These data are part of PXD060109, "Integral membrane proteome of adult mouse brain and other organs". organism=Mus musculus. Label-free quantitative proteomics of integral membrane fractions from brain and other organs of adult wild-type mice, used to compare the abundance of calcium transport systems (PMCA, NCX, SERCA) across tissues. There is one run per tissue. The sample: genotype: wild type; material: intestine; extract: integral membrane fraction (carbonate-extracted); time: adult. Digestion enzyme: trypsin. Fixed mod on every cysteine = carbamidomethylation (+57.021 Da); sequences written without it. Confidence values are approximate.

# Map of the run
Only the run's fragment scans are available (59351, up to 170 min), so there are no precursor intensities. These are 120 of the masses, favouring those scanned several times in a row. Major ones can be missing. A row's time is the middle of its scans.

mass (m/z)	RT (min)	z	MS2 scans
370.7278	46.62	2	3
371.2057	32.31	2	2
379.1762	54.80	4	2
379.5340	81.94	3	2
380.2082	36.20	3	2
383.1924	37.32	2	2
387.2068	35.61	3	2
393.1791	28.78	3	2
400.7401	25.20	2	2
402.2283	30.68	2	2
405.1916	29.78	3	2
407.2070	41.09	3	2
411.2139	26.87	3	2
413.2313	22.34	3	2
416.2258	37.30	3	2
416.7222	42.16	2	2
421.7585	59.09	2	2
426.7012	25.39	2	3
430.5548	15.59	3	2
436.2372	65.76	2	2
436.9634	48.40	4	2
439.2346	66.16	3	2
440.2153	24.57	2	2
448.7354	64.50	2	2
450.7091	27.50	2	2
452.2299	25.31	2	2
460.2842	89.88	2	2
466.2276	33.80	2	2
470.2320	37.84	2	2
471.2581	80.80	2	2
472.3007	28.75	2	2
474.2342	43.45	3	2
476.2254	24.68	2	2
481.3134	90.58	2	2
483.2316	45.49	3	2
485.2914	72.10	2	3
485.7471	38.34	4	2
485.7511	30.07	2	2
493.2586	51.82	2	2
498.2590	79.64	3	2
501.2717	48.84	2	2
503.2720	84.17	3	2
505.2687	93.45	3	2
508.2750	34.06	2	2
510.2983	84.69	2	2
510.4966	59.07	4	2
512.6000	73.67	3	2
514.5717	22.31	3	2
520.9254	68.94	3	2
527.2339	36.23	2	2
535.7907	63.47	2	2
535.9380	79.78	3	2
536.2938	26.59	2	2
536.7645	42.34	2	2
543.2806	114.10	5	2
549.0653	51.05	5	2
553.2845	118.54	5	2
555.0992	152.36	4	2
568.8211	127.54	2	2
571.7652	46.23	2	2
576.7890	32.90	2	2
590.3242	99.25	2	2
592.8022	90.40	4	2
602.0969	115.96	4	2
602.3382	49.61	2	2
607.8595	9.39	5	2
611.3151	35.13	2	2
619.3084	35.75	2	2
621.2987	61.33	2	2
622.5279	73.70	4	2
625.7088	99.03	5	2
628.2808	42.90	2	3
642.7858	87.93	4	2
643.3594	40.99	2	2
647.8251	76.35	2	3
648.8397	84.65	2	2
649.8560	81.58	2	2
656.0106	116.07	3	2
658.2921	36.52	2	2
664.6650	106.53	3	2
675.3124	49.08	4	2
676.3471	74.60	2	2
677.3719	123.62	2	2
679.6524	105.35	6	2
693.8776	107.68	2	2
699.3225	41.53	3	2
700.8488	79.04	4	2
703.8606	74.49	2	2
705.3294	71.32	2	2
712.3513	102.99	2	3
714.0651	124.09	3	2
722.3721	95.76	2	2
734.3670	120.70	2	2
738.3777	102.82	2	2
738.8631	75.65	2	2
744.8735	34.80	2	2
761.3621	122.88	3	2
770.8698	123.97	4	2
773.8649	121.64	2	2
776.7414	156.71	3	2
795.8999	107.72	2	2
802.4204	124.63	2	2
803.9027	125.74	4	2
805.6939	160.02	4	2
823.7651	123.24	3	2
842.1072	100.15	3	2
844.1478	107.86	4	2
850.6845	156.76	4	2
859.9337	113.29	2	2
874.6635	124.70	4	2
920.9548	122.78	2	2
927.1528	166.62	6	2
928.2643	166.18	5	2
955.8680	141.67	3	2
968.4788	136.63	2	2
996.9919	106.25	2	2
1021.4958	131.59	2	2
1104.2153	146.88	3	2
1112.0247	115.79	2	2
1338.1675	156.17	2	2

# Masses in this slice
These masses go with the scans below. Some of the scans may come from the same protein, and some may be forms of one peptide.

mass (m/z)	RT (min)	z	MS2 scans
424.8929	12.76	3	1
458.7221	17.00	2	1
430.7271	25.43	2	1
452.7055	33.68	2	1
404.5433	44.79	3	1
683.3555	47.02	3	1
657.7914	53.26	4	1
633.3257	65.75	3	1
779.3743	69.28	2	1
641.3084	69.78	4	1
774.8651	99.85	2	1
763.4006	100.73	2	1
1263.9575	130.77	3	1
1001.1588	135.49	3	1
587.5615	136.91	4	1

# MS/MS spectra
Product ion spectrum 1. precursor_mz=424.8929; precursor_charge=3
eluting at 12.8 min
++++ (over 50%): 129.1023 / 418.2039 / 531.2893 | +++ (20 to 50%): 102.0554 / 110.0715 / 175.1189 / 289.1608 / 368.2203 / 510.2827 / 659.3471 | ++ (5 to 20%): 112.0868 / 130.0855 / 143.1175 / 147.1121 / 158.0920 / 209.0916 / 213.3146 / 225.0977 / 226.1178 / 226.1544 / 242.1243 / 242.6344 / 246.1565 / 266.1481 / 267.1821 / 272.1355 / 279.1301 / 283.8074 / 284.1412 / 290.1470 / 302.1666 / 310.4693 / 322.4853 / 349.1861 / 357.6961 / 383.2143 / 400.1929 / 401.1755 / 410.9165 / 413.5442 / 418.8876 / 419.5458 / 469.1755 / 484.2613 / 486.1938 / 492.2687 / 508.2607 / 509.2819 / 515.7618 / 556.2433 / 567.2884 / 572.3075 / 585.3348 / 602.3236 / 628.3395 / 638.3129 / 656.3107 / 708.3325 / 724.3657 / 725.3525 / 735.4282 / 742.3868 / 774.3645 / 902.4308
Shortlist:
1. NKKQDGAIENR [secure, 98%]
From: Plasma membrane calcium-transporting ATPase 1 (Atp2b1, G5E829)
Identified fragments: imm(E) (102.0554), imm(R-NH3) (112.0868), y1-NH3+ (158.0920), y1+ (175.1189), b2-NH3+ (226.1178), y4++ (266.1481), y2-NH3+ (272.1355), y2+ (289.1608), y3-H2O+ (400.1929), y3-NH3+ (401.1755), y3+ (418.2039), precursor-H2O+++ (418.8876), y9++ (515.7618), y4+ (531.2893), y5+ (602.3236), y6+ (659.3471), b7-H2O+ (724.3657), b7-NH3+ (725.3525), b7+ (742.3868), y7+ (774.3645), y8+ (902.4308)

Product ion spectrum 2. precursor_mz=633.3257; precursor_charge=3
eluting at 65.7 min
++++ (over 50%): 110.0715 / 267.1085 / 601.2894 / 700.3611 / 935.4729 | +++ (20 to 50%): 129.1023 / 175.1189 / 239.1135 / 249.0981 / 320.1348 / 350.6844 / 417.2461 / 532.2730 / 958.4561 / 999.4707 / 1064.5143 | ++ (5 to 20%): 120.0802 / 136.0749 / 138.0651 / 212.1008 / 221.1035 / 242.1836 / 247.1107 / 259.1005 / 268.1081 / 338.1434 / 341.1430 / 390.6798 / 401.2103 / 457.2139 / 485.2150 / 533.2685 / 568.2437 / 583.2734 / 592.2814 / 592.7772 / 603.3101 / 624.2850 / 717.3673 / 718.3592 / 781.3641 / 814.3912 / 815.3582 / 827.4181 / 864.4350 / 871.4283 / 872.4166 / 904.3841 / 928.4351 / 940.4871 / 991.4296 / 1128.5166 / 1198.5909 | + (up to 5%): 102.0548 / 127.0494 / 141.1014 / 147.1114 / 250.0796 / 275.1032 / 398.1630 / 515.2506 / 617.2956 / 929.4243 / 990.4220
Shortlist:
1. LKTSPNEGLSGNPADLER [secure, 99%]
From: Plasma membrane calcium-transporting ATPase 1 (Atp2b1, G5E829)
Identified fragments: imm(E) (102.0548), y1+ (175.1189), b2+ (242.1836), internal PNE (341.1430), y6++ (350.6844), internal PNEG (398.1630), y3+ (417.2461), y4-NH3+ (515.2506), y4+ (532.2730), y5+ (603.3101), y6+ (700.3611), y7+ (814.3912), b8+ (827.4181), y8+ (871.4283), y9+ (958.4561), b12+ (1198.5909)
Likely also present: HEAFM(ox)PFSAGR (2+), giving b2+ (267.1085), b3+ (338.1434), b4+ (485.2150), y7+ (781.3641), y8+ (928.4351), y9+ (999.4707), y10+ (1128.5166)

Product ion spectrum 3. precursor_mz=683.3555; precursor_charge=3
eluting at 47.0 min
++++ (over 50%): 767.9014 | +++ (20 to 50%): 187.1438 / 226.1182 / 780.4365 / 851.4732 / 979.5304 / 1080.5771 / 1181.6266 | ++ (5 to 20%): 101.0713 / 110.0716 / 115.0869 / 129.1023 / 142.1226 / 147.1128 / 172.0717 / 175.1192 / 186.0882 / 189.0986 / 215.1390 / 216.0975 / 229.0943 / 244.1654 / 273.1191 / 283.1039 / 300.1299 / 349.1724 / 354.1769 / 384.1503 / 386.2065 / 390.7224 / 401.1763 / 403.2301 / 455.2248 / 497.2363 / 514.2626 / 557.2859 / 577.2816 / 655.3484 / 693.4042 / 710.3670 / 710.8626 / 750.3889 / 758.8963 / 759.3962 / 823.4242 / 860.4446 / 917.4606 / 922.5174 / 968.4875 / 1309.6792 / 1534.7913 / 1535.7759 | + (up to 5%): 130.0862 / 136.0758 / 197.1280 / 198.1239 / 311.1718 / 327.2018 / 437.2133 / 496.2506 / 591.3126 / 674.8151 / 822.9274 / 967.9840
Shortlist:
1. ITNGQPQQTTGAASGGYIKR [secure, 99%]
From: Synaptosomal-associated protein 23 (Snap23, O09044)
Identified fragments: imm(Q) (101.0713), imm(Y) (136.0758), internal NG (172.0717), y1+ (175.1192), internal GQ (186.0882), a2+ (187.1438), b2-H2O+ (197.1280), internal QP-CO (198.1239), b2+ (215.1390), internal TN (216.0975), internal QP (226.1182), internal TNG (273.1191), internal NGQ (300.1299), b3-H2O+ (311.1718), internal QPQ (354.1769), b4+ (386.2065), y7++ (390.7224), internal TNGQ (401.1763), internal PQQT (455.2248), b5-H2O+ (496.2506), b5-NH3+ (497.2363), b5+ (514.2626), y12++ (591.3126), y13++ (655.3484), y6+ (693.4042), y14-H2O++ (710.3670), y14-NH3++ (710.8626), y15-H2O++ (758.8963), y15-NH3++ (759.3962), y15++ (767.9014), y7+ (780.4365), y16-H2O++ (822.9274), y16-NH3++ (823.4242), y8+ (851.4732), y17++ (860.4446), y18++ (917.4606), y9+ (922.5174), y19++ (967.9840), b9+ (968.4875), y10+ (979.5304), y11+ (1080.5771), y12+ (1181.6266), y13+ (1309.6792), y15+ (1534.7913)

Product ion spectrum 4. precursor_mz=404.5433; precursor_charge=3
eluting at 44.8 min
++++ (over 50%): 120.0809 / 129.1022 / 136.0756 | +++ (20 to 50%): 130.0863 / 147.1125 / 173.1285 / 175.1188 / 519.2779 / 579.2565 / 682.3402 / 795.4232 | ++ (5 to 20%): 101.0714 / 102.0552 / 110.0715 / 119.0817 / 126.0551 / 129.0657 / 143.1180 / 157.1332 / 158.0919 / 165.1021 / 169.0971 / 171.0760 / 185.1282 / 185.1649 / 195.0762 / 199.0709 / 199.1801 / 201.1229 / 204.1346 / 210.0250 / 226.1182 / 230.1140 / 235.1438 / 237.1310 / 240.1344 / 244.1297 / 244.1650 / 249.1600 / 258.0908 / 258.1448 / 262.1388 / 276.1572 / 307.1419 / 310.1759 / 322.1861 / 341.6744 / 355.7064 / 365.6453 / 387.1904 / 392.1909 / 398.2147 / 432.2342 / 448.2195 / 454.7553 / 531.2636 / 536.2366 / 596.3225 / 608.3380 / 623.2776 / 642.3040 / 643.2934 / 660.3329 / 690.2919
Shortlist:
1. ESSLLYDKEK [secure, 99%]
From: Endoplasmic reticulum aminopeptidase 1 (Erap1, Q9EQH2)
Identified fragments: a1+ (102.0552), y1-H2O+ (129.1022), y1-NH3+ (130.0863), imm(Y) (136.0756), y1+ (147.1125), b2-H2O+ (199.0709), y2-H2O+ (258.1448), y2+ (276.1572), y5++ (341.6744), y6++ (398.2147), y7++ (454.7553), y4+ (519.2779), internal YDKE (536.2366), y5+ (682.3402), y6+ (795.4232)

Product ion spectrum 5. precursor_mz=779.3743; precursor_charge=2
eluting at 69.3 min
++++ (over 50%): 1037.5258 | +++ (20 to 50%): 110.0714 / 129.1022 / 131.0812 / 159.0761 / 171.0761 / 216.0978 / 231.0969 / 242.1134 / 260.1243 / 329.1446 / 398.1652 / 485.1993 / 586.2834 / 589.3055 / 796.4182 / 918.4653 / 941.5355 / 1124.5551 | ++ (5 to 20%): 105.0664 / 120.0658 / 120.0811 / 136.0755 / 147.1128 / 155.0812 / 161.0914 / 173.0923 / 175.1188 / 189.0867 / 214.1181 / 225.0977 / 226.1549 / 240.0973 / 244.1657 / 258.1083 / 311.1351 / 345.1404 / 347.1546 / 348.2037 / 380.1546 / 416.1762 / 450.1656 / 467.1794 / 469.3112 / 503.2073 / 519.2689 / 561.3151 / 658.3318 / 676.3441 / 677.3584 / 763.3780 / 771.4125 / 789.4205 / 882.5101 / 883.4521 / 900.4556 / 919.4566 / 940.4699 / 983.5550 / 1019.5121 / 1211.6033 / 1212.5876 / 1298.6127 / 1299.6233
Shortlist:
1. SATSSSPGSPLHSLET [favoured, 65%]
2. SATSSSPGSPIHSLET [outside chance, 30%]
The sequence fits with Ile and with Leu.
From: Plasma membrane calcium-transporting ATPase 1 (Atp2b1, G5E829) (or a close relative)
Identified fragments for the first candidate: imm(H) (110.0714), y1+ (120.0658), a2+ (131.0812), internal PG (155.0812), b2+ (159.0761), internal TS-CO (161.0914), internal TS-H2O (171.0761), internal AT (173.0923), internal TS (189.0867), internal HS (225.0977), y2-H2O+ (231.0969), b3-H2O+ (242.1134), b3+ (260.1243), b4-H2O+ (329.1446), b4+ (347.1546), internal PLH (348.2037), b5-H2O+ (416.1762), b6-H2O+ (503.2073), y10++ (519.2689), y5+ (586.2834), internal PGSPLH (589.3055), internal PLHSLE (677.3584), y7+ (796.4182), y8+ (883.4521), y9+ (940.4699), y10-H2O+ (1019.5121), y10+ (1037.5258), y11+ (1124.5551), y12+ (1211.6033), y13+ (1298.6127), y13+ isotope (1299.6233)

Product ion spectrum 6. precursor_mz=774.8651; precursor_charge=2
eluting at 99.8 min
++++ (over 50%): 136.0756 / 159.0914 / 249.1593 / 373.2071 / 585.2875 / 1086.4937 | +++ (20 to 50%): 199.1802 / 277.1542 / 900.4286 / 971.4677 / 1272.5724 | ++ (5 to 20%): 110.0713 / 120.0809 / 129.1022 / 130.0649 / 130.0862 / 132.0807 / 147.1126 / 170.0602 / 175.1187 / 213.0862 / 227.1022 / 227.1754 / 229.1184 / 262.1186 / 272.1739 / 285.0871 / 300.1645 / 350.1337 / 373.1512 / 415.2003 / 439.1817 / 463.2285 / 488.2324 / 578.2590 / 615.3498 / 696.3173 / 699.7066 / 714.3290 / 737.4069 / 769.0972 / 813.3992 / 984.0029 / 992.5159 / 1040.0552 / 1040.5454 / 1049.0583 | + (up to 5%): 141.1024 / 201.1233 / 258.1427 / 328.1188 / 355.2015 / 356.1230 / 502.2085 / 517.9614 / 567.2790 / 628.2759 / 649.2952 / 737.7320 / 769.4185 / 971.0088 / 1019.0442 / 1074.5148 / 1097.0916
Shortlist:
1. YLWDASVEPDPEK [secure, 99%]
From: NADH dehydrogenase [ubiquinone] 1 beta subcomplex subunit 7 (Ndufb7, Q9CR61)
Identified fragments: y1-H2O+ (129.1022), y1-NH3+ (130.0862), imm(Y) (136.0756), y1+ (147.1126), imm(W) (159.0914), internal VE-CO (201.1233), internal PD (213.0862), internal EP (227.1022), internal VE (229.1184), a2+ (249.1593), y2-H2O+ (258.1427), b2+ (277.1542), internal WDA (373.1512), y3+ (373.2071), internal LWD (415.2003), internal EPDP (439.1817), b3+ (463.2285), y4+ (488.2324), y5-H2O+ (567.2790), b4+ (578.2590), y5+ (585.2875), y11-NH3++ (628.2759), b5+ (649.2952), y6-H2O+ (696.3173), y6+ (714.3290), y7+ (813.3992), y8+ (900.4286), y9+ (971.4677), y10+ (1086.4937), y11+ (1272.5724)

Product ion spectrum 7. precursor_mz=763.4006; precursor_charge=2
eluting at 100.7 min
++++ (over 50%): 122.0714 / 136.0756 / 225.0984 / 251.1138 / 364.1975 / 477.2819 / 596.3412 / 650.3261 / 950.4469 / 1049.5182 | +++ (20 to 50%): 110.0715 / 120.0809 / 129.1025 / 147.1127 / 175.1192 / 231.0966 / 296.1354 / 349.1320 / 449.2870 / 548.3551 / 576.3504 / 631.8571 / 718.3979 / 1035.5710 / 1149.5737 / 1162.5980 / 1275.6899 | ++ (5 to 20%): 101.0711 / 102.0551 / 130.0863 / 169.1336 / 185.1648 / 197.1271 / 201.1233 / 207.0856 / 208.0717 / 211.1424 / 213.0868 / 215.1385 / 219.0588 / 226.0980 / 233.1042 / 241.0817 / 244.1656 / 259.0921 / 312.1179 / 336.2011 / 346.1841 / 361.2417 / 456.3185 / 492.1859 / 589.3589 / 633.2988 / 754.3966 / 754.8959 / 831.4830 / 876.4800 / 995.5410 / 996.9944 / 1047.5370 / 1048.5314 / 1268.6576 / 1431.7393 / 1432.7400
Shortlist: no confident match

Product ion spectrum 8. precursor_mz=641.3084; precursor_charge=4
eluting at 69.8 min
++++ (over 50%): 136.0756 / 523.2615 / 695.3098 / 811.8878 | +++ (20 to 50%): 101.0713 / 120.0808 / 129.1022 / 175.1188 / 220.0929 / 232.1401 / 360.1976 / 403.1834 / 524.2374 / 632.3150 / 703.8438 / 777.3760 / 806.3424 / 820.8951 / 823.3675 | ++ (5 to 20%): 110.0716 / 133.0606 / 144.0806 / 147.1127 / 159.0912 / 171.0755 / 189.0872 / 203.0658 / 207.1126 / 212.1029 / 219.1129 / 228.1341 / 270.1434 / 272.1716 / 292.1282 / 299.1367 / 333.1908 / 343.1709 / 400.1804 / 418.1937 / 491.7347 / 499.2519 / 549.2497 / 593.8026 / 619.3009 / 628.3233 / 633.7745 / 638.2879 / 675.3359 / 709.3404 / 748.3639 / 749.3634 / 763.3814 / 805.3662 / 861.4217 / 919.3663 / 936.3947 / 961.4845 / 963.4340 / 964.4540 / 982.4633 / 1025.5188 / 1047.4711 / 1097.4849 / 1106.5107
Shortlist:
1. STQTVAVHHPQYGFSVQGDYQGR [secure, 99%]
From: Nectin-3 (Nectin3, Q9JLB9)
Identified fragments: imm(Q) (101.0713), imm(H) (110.0716), imm(F) (120.0808), imm(Y) (136.0756), b2-H2O+ (171.0755), y1+ (175.1188), b2+ (189.0872), internal VQ (228.1341), y2+ (232.1401), internal QY (292.1282), b3-H2O+ (299.1367), y3-NH3+ (343.1709), y3+ (360.1976), b4-H2O+ (400.1804), y7-H2O++ (403.1834), b4+ (418.1937), b5-H2O+ (499.2519), y4+ (523.2615), b11++ (593.8026), y5+ (638.2879), b12++ (675.3359), y6+ (695.3098), b13++ (703.8438), y20+++ (749.3634), b14++ (777.3760), y7-H2O+ (805.3662), y7-NH3+ (806.3424), b15-H2O++ (811.8878), b15++ (820.8951), y7+ (823.3675), b16-H2O++ (861.4217), b9+ (961.4845)

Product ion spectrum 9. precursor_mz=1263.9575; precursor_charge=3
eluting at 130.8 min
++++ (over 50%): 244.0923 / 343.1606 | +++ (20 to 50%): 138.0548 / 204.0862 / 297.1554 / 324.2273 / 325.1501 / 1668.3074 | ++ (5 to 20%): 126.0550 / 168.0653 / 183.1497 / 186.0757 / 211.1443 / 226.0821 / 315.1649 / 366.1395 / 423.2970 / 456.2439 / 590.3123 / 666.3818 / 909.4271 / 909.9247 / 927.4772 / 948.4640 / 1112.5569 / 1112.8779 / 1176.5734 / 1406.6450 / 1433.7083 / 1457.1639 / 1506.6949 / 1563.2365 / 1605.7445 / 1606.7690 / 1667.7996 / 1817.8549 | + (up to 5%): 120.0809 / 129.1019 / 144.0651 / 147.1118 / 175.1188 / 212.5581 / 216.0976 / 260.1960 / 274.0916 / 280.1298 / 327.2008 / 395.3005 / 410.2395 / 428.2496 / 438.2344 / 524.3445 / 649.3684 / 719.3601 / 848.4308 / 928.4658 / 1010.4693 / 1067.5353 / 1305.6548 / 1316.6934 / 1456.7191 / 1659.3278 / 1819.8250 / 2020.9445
Shortlist:
1. ENVIPLLVTSNSDQFLTTPDGDEKDITQENSELK [probable, 90%]
From: Transmembrane anterior posterior transformation protein 1 (Tapt1, Q4VBD2)
Identified fragments: imm(F) (120.0809), y1-H2O+ (129.1019), y1+ (147.1118), internal IP-CO (183.1497), internal IP (211.1443), a2+ (216.0976), b2-H2O+ (226.0821), b2+ (244.0923), y2+ (260.1960), a3+ (315.1649), internal IPL (324.2273), b3-H2O+ (325.1501), internal NVI (327.2008), b3+ (343.1606), internal VIPL (423.2970), a4+ (428.2496), b4-H2O+ (438.2344), b4+ (456.2439), internal PLLVT (524.3445), y5+ (590.3123), b6+ (666.3818), y6+ (719.3601), y16++ (909.4271), y16++ isotope (909.9247), y8+ (948.4640), y18++ (1010.4693), y10+ (1176.5734), y12+ (1433.7083), y14+ (1605.7445), y30++ (1667.7996)

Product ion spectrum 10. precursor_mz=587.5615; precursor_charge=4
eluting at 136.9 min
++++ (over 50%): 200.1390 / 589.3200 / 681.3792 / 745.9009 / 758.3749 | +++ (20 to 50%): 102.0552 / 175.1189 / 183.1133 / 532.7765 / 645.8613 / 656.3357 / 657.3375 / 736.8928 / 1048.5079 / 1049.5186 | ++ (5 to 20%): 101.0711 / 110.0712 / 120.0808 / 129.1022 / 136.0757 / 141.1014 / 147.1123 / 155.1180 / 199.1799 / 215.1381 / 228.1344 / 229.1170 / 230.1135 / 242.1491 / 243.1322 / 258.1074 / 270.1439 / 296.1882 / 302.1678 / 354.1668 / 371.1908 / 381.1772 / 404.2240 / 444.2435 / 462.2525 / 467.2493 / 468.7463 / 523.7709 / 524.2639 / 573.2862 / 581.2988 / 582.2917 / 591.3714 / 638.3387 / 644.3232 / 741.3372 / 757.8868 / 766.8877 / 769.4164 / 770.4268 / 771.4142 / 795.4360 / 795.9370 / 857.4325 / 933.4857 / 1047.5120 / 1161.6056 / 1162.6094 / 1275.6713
Shortlist:
1. KSDLEANVEALIQETDFLRR [secure, 99%]
Identified fragments: imm(Q) (101.0711), imm(E) (102.0552), imm(F) (120.0808), y1+ (175.1189), internal LE-CO (215.1381), internal DL (229.1170), internal QE-CO (230.1135), internal IQ (242.1491), internal LE (243.1322), internal QE (258.1074), y4++ (296.1882), internal IQE (371.1908), y6++ (404.2240), b4+ (444.2435), y7++ (468.7463), y8-H2O++ (523.7709), y8-NH3++ (524.2639), y8++ (532.7765), b5+ (573.2862), y9++ (589.3200), y4+ (591.3714), b6+ (644.3232), y10++ (645.8613), y11++ (681.3792), y12-H2O++ (736.8928), b7-NH3+ (741.3372), y12++ (745.9009), b7+ (758.3749), y13++ (795.4360), y13++ isotope (795.9370), b8+ (857.4325), y8-NH3+ (1047.5120), y8-NH3+ isotope (1048.5079), y8-NH3+ 2nd isotope (1049.5186)

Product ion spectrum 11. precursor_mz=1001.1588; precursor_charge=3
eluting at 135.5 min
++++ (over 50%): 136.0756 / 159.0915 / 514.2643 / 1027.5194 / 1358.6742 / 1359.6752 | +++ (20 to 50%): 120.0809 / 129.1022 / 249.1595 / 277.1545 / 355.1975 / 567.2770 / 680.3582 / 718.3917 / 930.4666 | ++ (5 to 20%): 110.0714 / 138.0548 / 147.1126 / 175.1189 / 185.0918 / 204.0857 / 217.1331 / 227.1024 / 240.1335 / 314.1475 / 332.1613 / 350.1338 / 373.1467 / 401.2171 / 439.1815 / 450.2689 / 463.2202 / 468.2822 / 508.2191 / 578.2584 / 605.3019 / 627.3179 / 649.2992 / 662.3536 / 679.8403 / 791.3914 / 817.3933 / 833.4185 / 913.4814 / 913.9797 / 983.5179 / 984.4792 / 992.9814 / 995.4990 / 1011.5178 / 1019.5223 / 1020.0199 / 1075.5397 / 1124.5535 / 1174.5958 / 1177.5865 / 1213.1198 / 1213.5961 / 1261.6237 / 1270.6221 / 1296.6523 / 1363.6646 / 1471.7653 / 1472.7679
Relative to scan 6, the neutral mass is about 1452.74 Da heavier. Recurring here: that scan's b2+, b4+ and b5+.
Shortlist:
1. YLWDASVEPDPEKIPSFPPDLGFPER [secure, 99%]
From: NADH dehydrogenase [ubiquinone] 1 beta subcomplex subunit 7 (Ndufb7, Q9CR61)
Identified fragments: imm(F) (120.0809), imm(Y) (136.0756), imm(W) (159.0915), y1+ (175.1189), internal PS (185.0918), internal EP (227.1024), a2+ (249.1595), b2+ (277.1545), internal PSF-H2O (314.1475), internal PSF (332.1613), internal PEK (355.1975), y3+ (401.2171), internal EPDP (439.1815), internal PEKI (468.2822), y9++ (514.2643), internal PDPEK (567.2770), b4+ (578.2584), y5+ (605.3019), internal PPDLGF (627.3179), b5+ (649.2992), y12++ (679.8403), internal PDPEKI (680.3582), y6+ (718.3917), b7-H2O+ (817.3933), y7+ (833.4185), y16++ (913.4814), y16++ isotope (913.9797), y8+ (930.4666), precursor-NH3+++ (995.4990), y18++ (1019.5223), y9+ (1027.5194), y19-NH3++ (1075.5397), y20-H2O++ (1124.5535), y10+ (1174.5958), y11+ (1261.6237), y12+ (1358.6742), y12+ isotope (1359.6752), y13+ (1471.7653), y13+ isotope (1472.7679)

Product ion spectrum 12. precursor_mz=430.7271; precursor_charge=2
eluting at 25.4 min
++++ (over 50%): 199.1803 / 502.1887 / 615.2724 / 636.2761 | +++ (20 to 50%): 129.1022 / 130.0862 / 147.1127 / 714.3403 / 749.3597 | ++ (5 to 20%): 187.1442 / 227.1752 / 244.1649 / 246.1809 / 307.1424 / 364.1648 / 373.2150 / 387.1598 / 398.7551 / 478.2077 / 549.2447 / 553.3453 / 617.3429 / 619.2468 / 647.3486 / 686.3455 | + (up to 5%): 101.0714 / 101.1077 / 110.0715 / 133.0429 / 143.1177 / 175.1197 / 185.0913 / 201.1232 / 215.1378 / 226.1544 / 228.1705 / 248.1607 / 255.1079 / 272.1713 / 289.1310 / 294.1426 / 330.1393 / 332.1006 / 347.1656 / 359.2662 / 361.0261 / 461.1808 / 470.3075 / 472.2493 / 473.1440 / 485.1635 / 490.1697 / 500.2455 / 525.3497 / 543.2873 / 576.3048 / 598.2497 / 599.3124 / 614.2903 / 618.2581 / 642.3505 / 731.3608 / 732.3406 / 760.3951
Shortlist:
1. DRDDIVK [secure, 99%]
From: Plasma membrane calcium-transporting ATPase 1 (Atp2b1, G5E829)
Identified fragments: imm(K) (101.1077), y1-H2O+ (129.1022), y1-NH3+ (130.0862), y1+ (147.1127), y2-H2O+ (228.1705), y2+ (246.1809), b2-NH3+ (255.1079), y3+ (359.2662), y6++ (373.2150), b3+ (387.1598), b4-NH3+ (485.1635), internal RDDI (500.2455), b4+ (502.1887), b5-NH3+ (598.2497), b5+ (615.2724), a6+ (686.3455), b6+ (714.3403)
Likely also present: IISANGCK (2+), giving b2+ (227.1752), y2+ (307.1424), y3+ (364.1648), y4+ (478.2077), y5+ (549.2447), y6+ (636.2761), y7+ (749.3597)

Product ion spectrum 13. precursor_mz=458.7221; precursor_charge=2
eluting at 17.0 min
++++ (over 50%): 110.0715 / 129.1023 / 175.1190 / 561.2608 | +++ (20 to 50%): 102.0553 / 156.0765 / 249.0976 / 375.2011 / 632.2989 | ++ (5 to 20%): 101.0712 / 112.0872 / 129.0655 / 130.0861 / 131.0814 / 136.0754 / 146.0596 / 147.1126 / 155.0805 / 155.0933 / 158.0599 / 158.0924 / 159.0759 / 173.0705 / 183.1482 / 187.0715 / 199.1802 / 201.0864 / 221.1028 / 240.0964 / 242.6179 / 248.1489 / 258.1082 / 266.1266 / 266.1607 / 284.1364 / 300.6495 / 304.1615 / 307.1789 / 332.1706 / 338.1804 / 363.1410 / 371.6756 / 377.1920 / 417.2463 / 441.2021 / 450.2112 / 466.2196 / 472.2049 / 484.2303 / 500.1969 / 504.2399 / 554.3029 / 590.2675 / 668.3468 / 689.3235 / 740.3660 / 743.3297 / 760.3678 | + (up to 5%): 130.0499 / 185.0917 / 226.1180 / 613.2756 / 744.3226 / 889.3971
Shortlist:
1. (pyro)-QHNHLER [secure, 99%]
From: Oxysterol-binding protein 1 (Osbp, Q3B7Z2)
Identified fragments: imm(Q) (101.0712), imm(E) (102.0553), imm(H) (110.0715), imm(R-NH3) (112.0872), y1-NH3+ (158.0924), y1+ (175.1190), a2+ (221.1028), b2+ (249.0976), y2+ (304.1615), b3+ (363.1410), y3+ (417.2463), precursor-NH3++ (450.2112), a4+ (472.2049), b4+ (500.1969), y4+ (554.3029), y5+ (668.3468)

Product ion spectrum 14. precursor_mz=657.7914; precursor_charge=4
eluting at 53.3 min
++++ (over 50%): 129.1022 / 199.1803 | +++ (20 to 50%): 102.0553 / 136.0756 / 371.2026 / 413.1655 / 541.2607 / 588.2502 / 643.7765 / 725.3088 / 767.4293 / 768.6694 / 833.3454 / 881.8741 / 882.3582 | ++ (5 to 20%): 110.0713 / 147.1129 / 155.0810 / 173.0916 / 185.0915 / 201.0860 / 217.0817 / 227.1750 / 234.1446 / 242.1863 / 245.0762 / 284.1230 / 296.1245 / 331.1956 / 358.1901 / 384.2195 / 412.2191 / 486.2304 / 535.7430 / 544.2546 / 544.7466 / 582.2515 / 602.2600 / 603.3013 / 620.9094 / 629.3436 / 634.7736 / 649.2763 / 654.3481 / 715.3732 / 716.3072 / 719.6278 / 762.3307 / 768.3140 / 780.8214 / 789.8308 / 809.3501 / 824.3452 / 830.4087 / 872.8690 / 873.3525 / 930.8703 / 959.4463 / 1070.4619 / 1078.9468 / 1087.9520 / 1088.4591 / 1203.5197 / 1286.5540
Shortlist: unidentified

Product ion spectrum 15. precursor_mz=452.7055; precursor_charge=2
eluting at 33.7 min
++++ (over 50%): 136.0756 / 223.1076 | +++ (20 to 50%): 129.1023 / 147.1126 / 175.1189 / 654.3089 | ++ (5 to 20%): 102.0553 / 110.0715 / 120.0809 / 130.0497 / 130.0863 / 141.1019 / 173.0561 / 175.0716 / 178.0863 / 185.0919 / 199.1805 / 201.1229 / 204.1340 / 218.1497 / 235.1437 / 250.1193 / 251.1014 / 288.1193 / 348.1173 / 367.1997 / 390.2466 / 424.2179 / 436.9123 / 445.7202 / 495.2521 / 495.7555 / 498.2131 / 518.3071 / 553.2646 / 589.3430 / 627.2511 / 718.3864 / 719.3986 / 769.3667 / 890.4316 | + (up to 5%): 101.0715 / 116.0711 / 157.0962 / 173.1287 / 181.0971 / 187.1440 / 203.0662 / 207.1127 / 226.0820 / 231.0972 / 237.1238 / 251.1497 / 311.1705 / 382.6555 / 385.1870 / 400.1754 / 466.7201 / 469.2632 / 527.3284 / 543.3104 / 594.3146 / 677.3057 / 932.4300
Shortlist:
1. SYTEGYGK [secure, 99%]
From: Neutral amino acid transporter 9 (Slc38a9, Q8BGD6)
Identified fragments: imm(E) (102.0553), y1-H2O+ (129.1023), y1-NH3+ (130.0863), imm(Y) (136.0756), y1+ (147.1126), y2+ (204.1340), a2+ (223.1076), internal TE (231.0972), b2+ (251.1014), internal TEG (288.1193), y3+ (367.1997), y4+ (424.2179), y5+ (553.2646), y6+ (654.3089)

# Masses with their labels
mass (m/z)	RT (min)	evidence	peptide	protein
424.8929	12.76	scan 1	NKKQDGAIENR	Atp2b1
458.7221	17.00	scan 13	(pyro)-QHNHLER	Osbp
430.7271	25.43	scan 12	DRDDIVK	Atp2b1
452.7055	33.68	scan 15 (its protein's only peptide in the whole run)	SYTEGYGK	Slc38a9 (rests on one peptide)
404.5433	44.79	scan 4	ESSLLYDKEK	Erap1
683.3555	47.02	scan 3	ITNGQPQQTTGAASGGYIKR	Snap23
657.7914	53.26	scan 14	unlabelled	-
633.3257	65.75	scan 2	LKTSPNEGLSGNPADLER	Atp2b1
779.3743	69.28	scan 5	SATSSSPGSPLHSLET (I or L uncertain)	Atp2b1 (or a close relative)
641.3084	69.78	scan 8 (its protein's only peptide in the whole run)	STQTVAVHHPQYGFSVQGDYQGR	Nectin3 (rests on one peptide)
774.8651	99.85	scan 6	YLWDASVEPDPEK	Ndufb7
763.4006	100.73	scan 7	unlabelled	-
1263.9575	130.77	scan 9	ENVIPLLVTSNSDQFLTTPDGDEKDITQENSELK	Tapt1
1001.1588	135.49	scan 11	YLWDASVEPDPEKIPSFPPDLGFPER	Ndufb7
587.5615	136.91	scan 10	KSDLEANVEALIQETDFLRR	-

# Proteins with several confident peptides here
- Scans 1, 2, 5 and 12: 4 peptides of Plasma membrane calcium-transporting ATPase 1 (Atp2b1, G5E829). These scans cover residues 63-80, 310-320, 628-634 and 1203-1218 of its 1220 residues. 1 of the peptides could also come from a close relative.
- Scans 6 and 11: 2 peptides of NADH dehydrogenase [ubiquinone] 1 beta subcomplex subunit 7 (Ndufb7, Q9CR61). These scans cover residues 9-34 of its 137 residues.